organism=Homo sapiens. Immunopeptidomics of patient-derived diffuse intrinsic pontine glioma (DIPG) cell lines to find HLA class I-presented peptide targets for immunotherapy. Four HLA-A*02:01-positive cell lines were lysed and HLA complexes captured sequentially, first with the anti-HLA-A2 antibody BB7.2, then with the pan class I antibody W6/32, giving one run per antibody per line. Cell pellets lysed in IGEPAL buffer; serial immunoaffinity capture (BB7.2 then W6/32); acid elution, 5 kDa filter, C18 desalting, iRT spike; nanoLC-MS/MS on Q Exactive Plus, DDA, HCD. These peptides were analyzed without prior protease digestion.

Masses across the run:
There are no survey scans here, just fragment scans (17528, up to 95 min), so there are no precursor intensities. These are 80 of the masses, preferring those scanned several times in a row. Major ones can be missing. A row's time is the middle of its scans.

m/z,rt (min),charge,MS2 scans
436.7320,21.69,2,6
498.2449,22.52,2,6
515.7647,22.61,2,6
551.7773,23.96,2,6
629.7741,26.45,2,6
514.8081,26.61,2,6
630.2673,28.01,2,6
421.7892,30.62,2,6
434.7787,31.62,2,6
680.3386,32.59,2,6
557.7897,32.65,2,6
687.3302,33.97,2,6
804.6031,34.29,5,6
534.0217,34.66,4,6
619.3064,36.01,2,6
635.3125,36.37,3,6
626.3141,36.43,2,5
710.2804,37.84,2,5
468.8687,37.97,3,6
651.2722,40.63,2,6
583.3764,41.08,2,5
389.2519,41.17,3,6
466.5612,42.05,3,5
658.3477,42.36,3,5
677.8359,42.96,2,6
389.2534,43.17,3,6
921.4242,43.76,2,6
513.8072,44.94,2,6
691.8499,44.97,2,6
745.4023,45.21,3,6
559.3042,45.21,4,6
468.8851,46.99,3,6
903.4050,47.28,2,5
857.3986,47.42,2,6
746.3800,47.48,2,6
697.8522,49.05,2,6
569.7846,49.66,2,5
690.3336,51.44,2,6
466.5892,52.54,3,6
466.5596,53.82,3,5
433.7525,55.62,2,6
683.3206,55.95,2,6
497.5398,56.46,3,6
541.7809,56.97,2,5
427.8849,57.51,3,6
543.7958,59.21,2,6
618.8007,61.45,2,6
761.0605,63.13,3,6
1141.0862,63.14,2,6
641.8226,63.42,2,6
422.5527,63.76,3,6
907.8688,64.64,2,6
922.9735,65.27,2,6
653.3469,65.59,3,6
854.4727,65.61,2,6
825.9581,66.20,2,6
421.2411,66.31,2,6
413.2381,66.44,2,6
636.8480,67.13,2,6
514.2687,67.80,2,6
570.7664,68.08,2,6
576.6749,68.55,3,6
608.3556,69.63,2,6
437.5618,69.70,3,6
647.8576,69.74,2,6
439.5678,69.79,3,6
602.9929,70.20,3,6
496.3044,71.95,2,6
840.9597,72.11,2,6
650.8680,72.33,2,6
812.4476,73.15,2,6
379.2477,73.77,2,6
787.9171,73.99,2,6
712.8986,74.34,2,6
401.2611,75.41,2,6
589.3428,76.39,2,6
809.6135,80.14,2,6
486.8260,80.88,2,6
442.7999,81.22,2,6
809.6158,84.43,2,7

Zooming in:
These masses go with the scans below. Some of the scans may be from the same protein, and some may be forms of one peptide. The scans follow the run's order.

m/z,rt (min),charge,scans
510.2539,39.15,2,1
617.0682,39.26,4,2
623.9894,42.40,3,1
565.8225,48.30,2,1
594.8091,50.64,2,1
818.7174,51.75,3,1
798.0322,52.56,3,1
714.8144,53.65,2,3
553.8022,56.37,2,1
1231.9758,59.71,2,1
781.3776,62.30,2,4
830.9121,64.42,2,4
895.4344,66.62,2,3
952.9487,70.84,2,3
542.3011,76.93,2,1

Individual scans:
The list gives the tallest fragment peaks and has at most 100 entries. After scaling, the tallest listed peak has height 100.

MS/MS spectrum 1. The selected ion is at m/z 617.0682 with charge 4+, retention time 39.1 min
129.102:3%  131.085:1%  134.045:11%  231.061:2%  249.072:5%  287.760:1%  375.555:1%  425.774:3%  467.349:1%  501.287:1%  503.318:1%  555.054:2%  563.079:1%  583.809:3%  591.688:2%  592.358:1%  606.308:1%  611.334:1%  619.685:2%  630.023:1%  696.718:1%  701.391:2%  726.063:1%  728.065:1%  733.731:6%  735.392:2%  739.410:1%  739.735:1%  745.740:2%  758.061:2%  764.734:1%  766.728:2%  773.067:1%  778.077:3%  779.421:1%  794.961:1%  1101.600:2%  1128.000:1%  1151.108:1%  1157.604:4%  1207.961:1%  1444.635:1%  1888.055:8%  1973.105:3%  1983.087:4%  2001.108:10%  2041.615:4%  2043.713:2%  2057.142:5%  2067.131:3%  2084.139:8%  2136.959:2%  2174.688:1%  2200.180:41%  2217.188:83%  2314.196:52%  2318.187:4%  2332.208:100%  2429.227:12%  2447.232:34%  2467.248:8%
Proposed peptide: (+42.01)-SEADGLRQRRPLRPQVVTDDD
Estimated confidence: fairly high
Also possible: none found
Peak annotations:
ion	m/z
y1	134.045
y2-H2O	231.061
y2	249.072
int PLRPQ	592.358
b18(3+)	701.391
b19(3+)	739.735
b20(3+)	778.077
b20-H2O(2+)	1157.604
b17-H2O	1983.087
b17	2001.108
b18-H2O	2084.139
b19-NH3	2200.180
b19	2217.188
b20-H2O	2314.196
y20-H2O	2318.187
b20	2332.208

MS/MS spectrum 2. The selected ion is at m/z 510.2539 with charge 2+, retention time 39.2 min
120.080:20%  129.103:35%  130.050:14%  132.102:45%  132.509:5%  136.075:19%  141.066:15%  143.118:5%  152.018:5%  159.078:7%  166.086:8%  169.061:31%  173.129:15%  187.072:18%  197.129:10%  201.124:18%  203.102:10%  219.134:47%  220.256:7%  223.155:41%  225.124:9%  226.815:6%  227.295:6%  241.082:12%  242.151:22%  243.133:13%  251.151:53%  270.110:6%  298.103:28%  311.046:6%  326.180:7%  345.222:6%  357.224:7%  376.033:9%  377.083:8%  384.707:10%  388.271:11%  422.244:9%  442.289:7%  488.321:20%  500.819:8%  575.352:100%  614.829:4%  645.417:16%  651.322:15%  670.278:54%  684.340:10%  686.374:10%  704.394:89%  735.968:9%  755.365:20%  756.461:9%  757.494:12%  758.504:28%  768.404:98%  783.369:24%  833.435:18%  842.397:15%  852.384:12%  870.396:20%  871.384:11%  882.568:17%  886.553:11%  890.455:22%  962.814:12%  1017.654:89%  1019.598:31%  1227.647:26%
Proposed peptide: EGEESRISL
Estimated confidence: high
Also possible: none found
Peak annotations:
ion	m/z
y1	132.102
a2	159.078
b2-H2O	169.061
b2	187.072
y2-H2O	201.124
y2	219.134
b3-H2O	298.103
int SRI	357.224
y4	488.321
y5	575.352
b6-H2O	670.278
y6	704.394
b7-H2O	783.369
y7	833.435
b8-H2O	870.396
b8-NH3	871.384
y8	890.455

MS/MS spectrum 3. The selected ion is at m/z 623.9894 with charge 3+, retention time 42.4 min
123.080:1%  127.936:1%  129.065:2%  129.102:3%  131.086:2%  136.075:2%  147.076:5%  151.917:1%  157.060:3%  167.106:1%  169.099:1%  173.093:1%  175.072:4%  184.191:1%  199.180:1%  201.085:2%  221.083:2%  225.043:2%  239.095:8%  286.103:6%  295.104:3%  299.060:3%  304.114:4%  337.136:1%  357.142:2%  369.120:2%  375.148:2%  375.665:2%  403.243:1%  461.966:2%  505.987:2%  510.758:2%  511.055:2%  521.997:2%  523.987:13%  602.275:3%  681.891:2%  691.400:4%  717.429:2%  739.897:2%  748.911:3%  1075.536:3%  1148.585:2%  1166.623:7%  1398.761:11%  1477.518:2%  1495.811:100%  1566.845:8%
Proposed peptide: SSEAPPLINEDVKRTVD
Estimated confidence: fairly high
Also possible: none found
Peak annotations:
ion	m/z
a2	147.076
b2-H2O	157.060
int EA-CO	173.093
b2	175.072
int EA	201.085
b3-H2O	286.103
b3	304.114
b4-H2O	357.142
b4	375.148
y6	717.429
y13-NH3(2+)	739.897
y9	1075.536
y12	1398.761
y13	1495.811
y14	1566.845

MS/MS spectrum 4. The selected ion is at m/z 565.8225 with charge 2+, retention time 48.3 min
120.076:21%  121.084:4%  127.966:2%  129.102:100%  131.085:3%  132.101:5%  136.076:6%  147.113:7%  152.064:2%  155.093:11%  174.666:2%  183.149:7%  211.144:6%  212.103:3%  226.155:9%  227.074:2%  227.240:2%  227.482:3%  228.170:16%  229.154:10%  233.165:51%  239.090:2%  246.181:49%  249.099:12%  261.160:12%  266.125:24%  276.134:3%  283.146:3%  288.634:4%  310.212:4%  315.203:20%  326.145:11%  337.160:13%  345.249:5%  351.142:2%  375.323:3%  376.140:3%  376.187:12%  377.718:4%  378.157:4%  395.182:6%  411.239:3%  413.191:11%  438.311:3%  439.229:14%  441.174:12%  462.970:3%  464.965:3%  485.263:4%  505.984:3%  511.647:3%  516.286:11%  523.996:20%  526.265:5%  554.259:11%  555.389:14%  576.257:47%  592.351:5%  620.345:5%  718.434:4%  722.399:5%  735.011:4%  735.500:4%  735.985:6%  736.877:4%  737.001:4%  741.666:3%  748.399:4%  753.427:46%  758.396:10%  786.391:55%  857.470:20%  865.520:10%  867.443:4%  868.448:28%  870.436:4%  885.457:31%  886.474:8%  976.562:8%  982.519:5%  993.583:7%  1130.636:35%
Proposed peptide: HQFYPLVKV
Estimated confidence: high
Also possible: none found
Peak annotations:
ion	m/z
immonium Y	136.076
y2-H2O	228.170
y2-NH3	229.154
y2	246.181
b2-NH3	249.099
b2	266.125
b4(2+)	288.634
int PLV	310.212
b5(2+)	337.160
y3	345.249
b3-H2O	395.182
b3	413.191
int PLVK	438.311
y5	555.389
b4	576.257
a6	758.396
b6	786.391
a7	857.470
y7	865.520
b7-H2O	867.443
b7-NH3	868.448
b7	885.457
y8-NH3	976.562
y8	993.583
prec	1130.636

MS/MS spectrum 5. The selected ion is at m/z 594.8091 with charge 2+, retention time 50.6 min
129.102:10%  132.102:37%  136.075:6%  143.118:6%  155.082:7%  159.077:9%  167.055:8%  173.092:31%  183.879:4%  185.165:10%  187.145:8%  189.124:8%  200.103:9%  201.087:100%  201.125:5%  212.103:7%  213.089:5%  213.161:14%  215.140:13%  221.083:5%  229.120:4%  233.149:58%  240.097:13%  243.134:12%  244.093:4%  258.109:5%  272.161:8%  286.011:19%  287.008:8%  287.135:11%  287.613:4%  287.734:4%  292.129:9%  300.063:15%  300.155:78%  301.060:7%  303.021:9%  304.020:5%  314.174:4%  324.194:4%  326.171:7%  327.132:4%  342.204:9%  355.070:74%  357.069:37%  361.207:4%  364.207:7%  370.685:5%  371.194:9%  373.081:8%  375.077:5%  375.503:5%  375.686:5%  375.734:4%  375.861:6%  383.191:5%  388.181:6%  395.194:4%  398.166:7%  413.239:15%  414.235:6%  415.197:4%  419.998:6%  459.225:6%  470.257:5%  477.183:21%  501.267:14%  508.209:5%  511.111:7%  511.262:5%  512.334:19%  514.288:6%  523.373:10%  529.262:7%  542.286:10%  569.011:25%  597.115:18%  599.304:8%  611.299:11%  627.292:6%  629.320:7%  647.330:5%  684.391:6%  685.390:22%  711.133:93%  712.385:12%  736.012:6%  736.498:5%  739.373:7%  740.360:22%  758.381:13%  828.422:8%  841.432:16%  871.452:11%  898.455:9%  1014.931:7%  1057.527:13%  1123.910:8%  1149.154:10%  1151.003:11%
Proposed peptide: AEVLEQSAQTL
Estimated confidence: high
Also possible: none found
Peak annotations:
ion	m/z
y1	132.102
a2	173.092
b2	201.087
y2-H2O	215.140
y2	233.149
a3	272.161
int QSA	287.135
b3	300.155
int EVL-H2O	324.194
int EVL	342.204
y3	361.207
int LEQ	371.194
int SAQT	388.181
b4	413.239
y4-H2O	414.235
int QSAQ	415.197
y5-H2O	501.267
a5	514.288
b5	542.286
y6-H2O	629.320
y6	647.330
b7-H2O	739.373
b8	828.422
y8-H2O	871.452
b10	1057.527

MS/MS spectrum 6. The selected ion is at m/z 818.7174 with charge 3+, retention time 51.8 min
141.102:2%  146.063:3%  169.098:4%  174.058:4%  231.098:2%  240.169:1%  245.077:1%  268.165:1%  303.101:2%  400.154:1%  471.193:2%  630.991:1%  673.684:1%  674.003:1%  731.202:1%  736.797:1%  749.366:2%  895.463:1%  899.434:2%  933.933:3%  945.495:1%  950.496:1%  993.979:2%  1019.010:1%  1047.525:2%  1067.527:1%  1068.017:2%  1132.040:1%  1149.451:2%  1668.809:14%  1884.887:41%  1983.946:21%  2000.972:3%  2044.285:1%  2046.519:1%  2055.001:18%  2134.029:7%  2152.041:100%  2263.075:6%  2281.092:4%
Proposed peptide: (+42.01)-MEPAVSEPMRDQVARTHLTED
Estimated confidence: fairly high
Also possible: none found
Peak annotations:
ion	m/z
int PA-CO	141.102
a1	146.063
int PA	169.098
b1	174.058
int TE	231.098
y2-H2O	245.077
int PAV	268.165
b2	303.101
b3	400.154
b4	471.193
y15(2+)	899.434
y16-H2O(2+)	933.933
y19-H2O(2+)	1067.527
y19-NH3(2+)	1068.017
y20-H2O(2+)	1132.040
y14	1668.809
y16	1884.887
y17	1983.946
y18	2055.001
y19-H2O	2134.029
y19	2152.041
y20-H2O	2263.075
y20	2281.092

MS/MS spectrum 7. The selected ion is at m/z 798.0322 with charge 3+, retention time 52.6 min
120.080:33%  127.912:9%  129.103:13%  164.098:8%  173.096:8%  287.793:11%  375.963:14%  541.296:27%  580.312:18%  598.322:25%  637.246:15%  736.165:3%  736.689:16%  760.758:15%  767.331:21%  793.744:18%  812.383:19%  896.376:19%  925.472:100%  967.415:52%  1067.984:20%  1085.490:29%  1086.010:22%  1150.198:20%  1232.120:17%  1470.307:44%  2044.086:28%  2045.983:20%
Proposed peptide: (+42.01)-TNPSDRVLPANSMAESREGDFG
Estimated confidence: fairly high
Also possible: none found
Peak annotations:
ion	m/z
immonium F	120.080
y7	767.331
b7	812.383
y8	896.376
b8	925.472
y9	967.415
y20(2+)	1067.984
b20(2+)	1085.490

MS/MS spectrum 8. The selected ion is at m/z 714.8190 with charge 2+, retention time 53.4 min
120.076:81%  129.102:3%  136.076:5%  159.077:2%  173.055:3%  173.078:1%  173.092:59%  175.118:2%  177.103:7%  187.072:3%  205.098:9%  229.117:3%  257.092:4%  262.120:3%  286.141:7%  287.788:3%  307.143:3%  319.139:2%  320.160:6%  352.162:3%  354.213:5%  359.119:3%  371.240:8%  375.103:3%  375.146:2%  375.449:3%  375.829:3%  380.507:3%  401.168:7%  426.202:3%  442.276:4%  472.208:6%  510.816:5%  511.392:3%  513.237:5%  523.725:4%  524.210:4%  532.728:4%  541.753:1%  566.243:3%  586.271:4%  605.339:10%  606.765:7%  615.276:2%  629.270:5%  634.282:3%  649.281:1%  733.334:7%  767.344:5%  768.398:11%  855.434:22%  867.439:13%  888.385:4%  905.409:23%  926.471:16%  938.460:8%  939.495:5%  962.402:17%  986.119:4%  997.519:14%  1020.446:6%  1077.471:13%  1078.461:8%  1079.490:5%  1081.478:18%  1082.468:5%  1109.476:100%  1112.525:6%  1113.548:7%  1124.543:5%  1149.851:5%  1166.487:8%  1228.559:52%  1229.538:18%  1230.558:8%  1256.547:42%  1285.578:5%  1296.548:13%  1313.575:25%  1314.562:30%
Proposed peptide: FGFGDSRGGGGNFGP
Estimated confidence: high
Also possible: none found
Peak annotations:
ion	m/z
y2	173.092
a2	177.103
b2	205.098
int GFG	262.120
int GNF	319.139
y3	320.160
b3	352.162
b5	524.210
b7	767.344
y10-NH3	888.385
y10	905.409
y11	1020.446
y12	1077.471
a12	1081.478
b12	1109.476
b13	1256.547
a14	1285.578
b14-NH3	1296.548
b14	1313.575

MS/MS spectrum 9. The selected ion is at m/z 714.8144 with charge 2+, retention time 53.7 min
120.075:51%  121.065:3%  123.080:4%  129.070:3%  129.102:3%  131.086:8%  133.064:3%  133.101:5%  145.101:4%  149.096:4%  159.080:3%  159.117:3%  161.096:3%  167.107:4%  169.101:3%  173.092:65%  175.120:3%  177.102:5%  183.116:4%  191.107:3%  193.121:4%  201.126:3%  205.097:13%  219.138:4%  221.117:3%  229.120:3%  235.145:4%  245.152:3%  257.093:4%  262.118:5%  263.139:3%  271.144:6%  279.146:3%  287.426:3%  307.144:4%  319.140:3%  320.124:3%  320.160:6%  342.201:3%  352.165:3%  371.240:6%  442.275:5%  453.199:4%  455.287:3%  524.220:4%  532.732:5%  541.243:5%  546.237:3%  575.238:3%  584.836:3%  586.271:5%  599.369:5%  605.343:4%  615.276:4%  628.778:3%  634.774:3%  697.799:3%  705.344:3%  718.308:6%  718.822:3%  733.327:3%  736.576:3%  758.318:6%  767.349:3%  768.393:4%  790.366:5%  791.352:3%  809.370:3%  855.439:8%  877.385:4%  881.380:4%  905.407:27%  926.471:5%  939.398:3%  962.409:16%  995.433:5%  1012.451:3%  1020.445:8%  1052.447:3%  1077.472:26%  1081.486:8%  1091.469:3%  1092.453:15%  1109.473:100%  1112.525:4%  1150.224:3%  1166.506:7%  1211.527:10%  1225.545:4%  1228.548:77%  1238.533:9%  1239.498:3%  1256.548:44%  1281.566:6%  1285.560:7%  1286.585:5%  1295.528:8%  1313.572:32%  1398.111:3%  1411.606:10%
The same precursor as scan 8 and at about the same time. The peaks in common include that scan's b7, b12, b13, b14, y2, y3, y11 and y12.
Proposed peptide: FGFGDSRGGGGNFGP
Estimated confidence: high
Also possible: none found
Peak annotations:
ion	m/z
y2	173.092
a2	177.102
b2	205.097
int NF	262.118
int GNF	319.140
int FGD	320.124
y3	320.160
b3	352.165
b5	524.220
b12-H2O(2+)	546.237
b13(2+)	628.778
b7	767.349
b9	881.380
b11	995.433
y11	1020.445
y12	1077.472
a12	1081.486
b12-H2O	1091.469
b12-NH3	1092.453
b12	1109.473
a13	1228.548
b13-H2O	1238.533
b13	1256.548
y14	1281.566
b14	1313.572

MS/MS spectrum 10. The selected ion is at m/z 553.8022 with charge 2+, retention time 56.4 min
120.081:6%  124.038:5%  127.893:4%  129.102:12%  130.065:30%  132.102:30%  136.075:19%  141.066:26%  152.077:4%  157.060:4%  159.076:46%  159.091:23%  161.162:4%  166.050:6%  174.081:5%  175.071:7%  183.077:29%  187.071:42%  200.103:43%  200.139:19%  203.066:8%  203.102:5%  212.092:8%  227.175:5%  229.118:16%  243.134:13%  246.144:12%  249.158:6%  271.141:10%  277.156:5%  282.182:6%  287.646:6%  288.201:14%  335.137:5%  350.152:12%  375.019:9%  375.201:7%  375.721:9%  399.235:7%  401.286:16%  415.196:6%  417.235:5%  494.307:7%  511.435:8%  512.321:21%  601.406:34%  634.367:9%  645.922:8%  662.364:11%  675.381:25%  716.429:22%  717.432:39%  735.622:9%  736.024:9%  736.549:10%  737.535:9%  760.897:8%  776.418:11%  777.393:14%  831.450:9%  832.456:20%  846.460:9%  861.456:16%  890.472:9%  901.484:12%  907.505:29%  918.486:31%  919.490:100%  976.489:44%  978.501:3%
Proposed peptide: AQAKIYWNL
Estimated confidence: high
Also possible: none found
Peak annotations:
ion	m/z
y1	132.102
immonium Y	136.075
immonium W	159.091
b2-NH3	183.077
b2	200.103
y2-NH3	229.118
y2	246.144
b3	271.141
b4	399.235
y3-NH3	415.196
b5-H2O	494.307
b5	512.321
b6	675.381
b7	861.456
y7-NH3	890.472
y7	907.505

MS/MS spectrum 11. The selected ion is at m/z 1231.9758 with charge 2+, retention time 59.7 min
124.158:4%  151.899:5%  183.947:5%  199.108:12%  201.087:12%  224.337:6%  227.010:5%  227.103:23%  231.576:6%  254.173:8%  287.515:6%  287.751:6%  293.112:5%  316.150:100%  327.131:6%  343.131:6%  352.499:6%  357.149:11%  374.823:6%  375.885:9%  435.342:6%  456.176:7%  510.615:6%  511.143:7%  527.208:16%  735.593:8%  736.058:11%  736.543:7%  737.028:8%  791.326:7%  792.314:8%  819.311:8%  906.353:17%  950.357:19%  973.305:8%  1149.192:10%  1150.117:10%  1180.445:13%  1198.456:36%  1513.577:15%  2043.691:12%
Proposed peptide: PDNEAYEMPSEEGYQDYEPEA
Estimated confidence: fairly high
Also possible: none found
Peak annotations:
ion	m/z
y2-H2O	201.087
y3	316.150
b3	327.131
b4	456.176
b5	527.208
a7	791.326
b7	819.311
b8	950.357
y13	1513.577

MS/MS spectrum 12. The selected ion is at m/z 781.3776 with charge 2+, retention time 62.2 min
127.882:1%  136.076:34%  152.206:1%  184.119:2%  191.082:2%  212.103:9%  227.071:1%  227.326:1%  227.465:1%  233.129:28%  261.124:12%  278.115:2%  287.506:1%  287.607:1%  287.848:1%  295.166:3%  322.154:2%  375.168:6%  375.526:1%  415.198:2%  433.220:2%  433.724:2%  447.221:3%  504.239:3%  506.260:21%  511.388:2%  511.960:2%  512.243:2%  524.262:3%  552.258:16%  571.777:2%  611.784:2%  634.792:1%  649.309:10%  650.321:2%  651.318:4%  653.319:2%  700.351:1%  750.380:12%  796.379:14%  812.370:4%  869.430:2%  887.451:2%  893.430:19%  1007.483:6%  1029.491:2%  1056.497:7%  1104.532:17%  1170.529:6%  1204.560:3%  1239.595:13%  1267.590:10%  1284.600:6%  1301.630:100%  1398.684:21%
Proposed peptide: YPPGPYHPFPNYI
Estimated confidence: high
Also possible: none found
Peak annotations:
ion	m/z
immonium Y	136.076
int PN	212.103
a2	233.129
b2	261.124
int NY	278.115
y2	295.166
int PNY	375.168
b4	415.198
y4	506.260
b5	512.243
int PGPYH	552.258
int PPGPYH	649.309
y11(2+)	651.318
y5	653.319
y6	750.380
b7	812.370
y7	887.451
b9	1056.497
a11	1239.595
b11	1267.590
y11-NH3	1284.600
y11	1301.630
y12	1398.684

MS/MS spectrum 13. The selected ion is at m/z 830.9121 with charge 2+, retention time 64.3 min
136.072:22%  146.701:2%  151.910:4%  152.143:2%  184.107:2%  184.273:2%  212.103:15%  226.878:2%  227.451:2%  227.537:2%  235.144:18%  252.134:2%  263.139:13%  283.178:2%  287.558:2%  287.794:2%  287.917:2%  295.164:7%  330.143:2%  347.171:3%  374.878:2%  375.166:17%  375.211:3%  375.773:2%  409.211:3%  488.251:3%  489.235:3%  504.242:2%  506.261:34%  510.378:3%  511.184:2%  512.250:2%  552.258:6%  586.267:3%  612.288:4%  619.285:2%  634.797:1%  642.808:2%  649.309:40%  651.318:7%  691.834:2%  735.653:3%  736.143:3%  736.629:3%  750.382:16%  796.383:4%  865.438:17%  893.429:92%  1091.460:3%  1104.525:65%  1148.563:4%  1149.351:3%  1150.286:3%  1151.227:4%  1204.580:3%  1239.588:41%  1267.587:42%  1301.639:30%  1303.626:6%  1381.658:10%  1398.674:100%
Compared with scan 12, the neutral mass is about 99.07 Da heavier. The peaks in common include that scan's y2, y4, y6, y11, y11(2+) and y12.
Proposed peptide: VYPPGPYHPFPNYI
Estimated confidence: high
Also possible: none found
Peak annotations:
ion	m/z
int PN-CO	184.107
int PN	212.103
a2	235.144
int PPG	252.134
b2	263.139
y2	295.164
int PNY	375.166
y3	409.211
y4-H2O	488.251
y4-NH3	489.235
y4	506.261
int PPGPY	512.250
int PGPYH	552.258
int PFPNY	619.285
y11-NH3(2+)	642.808
int PPGPYH	649.309
y11(2+)	651.318
y6	750.382
b8-H2O	893.429
y10	1204.580
y11	1301.639
y12-NH3	1381.658
y12	1398.674

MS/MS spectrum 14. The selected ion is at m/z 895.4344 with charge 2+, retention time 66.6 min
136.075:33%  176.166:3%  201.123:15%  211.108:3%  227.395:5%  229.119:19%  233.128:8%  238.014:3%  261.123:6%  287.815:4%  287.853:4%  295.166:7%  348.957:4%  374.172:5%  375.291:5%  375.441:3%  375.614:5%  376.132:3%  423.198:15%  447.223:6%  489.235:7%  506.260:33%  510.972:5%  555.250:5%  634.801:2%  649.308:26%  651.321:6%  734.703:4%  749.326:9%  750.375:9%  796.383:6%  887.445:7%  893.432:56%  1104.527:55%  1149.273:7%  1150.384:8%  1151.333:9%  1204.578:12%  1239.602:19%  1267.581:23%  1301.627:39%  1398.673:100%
Compared with scan 13, the neutral mass is about 129.04 Da heavier. Shared peaks include that scan's y2, y4, y6, y10, y11, y11(2+) and y12.
Proposed peptide: EVYPPGPYHPFPNYI
Estimated confidence: high
Also possible: none found
Peak annotations:
ion	m/z
immonium Y	136.075
a2	201.123
b2-H2O	211.108
b2	229.119
int YP-CO	233.128
int YP	261.123
y2	295.166
b3-H2O	374.172
b4	489.235
y4	506.260
int PPGPYH	649.308
y11(2+)	651.321
y6	750.375
y7	887.445
y10	1204.578
y11	1301.627
y12	1398.673

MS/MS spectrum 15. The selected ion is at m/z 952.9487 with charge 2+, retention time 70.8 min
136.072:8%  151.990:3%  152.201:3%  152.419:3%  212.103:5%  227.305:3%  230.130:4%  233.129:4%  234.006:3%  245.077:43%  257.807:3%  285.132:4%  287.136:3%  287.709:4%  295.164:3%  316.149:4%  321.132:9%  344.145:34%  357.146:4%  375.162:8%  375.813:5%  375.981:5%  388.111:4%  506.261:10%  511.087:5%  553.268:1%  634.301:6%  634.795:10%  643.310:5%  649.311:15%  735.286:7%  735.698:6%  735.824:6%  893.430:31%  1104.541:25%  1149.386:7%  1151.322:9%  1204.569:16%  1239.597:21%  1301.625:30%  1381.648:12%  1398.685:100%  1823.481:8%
Compared with scan 14, the neutral mass is about 115.03 Da heavier. The peaks in common include scan 14's y2, y4, y10, y11 and y12. Shifted by that mass: that scan's b2 to 344.145 (b3 here).
Proposed peptide: DEVYPPGPYHPFPNYI
Estimated confidence: fairly high
Also possible: none found
Peak annotations:
ion	m/z
int PN	212.103
b2	245.077
y2	295.164
a3	316.149
b3	344.145
int PNY	375.162
y4	506.261
int PPGPYH	649.311
y10	1204.569
y11	1301.625
y12	1398.685

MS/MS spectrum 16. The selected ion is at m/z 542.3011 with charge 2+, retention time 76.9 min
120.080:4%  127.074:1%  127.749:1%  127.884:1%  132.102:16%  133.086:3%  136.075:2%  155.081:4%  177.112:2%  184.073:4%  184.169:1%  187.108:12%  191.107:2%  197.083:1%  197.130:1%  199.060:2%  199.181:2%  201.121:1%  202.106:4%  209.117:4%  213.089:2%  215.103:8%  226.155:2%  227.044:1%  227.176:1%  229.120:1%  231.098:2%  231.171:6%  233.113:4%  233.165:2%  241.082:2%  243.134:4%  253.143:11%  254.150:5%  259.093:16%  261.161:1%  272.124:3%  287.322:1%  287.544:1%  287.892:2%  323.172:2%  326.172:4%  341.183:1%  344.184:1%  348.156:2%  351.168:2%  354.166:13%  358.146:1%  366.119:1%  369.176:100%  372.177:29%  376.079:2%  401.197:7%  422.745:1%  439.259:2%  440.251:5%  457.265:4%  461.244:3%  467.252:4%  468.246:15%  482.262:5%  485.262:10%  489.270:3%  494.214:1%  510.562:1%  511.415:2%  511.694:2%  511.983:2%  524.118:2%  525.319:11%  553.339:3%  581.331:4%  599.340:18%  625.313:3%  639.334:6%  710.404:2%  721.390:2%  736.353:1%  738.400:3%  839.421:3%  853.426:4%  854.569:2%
Proposed peptide: EELLPGVDVL
Estimated confidence: high
Also possible: none found
Peak annotations:
ion	m/z
y1	132.102
a2	231.098
y2	231.171
b2-H2O	241.082
int PGV	254.150
b2	259.093
int GVD	272.124
a3	344.184
b3-H2O	354.166
int PGVD	369.176
b3	372.177
a4	457.265
b4-H2O	467.252
int PGVDV	468.246
b4	485.262
y6-H2O	581.331
y6	599.340
b6	639.334
a7	710.404
b7	738.400
b8	853.426

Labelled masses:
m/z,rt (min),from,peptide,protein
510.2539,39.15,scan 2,EGEESRISL,VIM
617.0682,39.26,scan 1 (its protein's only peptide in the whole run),(+42.01)-SEADGLRQRRPLRPQVVTDDD,APMAP (rests on one peptide)
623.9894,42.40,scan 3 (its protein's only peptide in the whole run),SSEAPPLINEDVKRTVD,RPN1 (rests on one peptide)
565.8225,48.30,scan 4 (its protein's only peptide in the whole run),HQFYPLVKV,FZD7 (or a close relative) (rests on one peptide)
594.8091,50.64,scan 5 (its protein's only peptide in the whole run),AEVLEQSAQTL,RASA4 (or a close relative) (rests on one peptide)
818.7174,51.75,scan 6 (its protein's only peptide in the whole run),(+42.01)-MEPAVSEPMRDQVARTHLTED,NSDHL (rests on one peptide)
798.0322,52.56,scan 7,(+42.01)-TNPSDRVLPANSMAESREGDFG,ATP2B4
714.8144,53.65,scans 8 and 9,FGFGDSRGGGGNFGP,HNRNPA2B1
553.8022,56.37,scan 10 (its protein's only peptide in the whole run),AQAKIYWNL,IFT70B (or a close relative) (rests on one peptide)
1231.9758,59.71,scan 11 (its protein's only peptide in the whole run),PDNEAYEMPSEEGYQDYEPEA,SNCA (rests on one peptide)
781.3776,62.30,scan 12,YPPGPYHPFPNYI,VGF
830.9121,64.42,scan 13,VYPPGPYHPFPNYI,VGF
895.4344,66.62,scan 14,EVYPPGPYHPFPNYI,VGF
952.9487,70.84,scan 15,DEVYPPGPYHPFPNYI,VGF
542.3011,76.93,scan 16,EELLPGVDVL,CUEDC2

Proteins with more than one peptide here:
- Scans 12, 13, 14 and 15: 4 peptides of Neurosecretory protein VGF (VGF, O15240). These scans cover residues 535-550 of its 615 residues.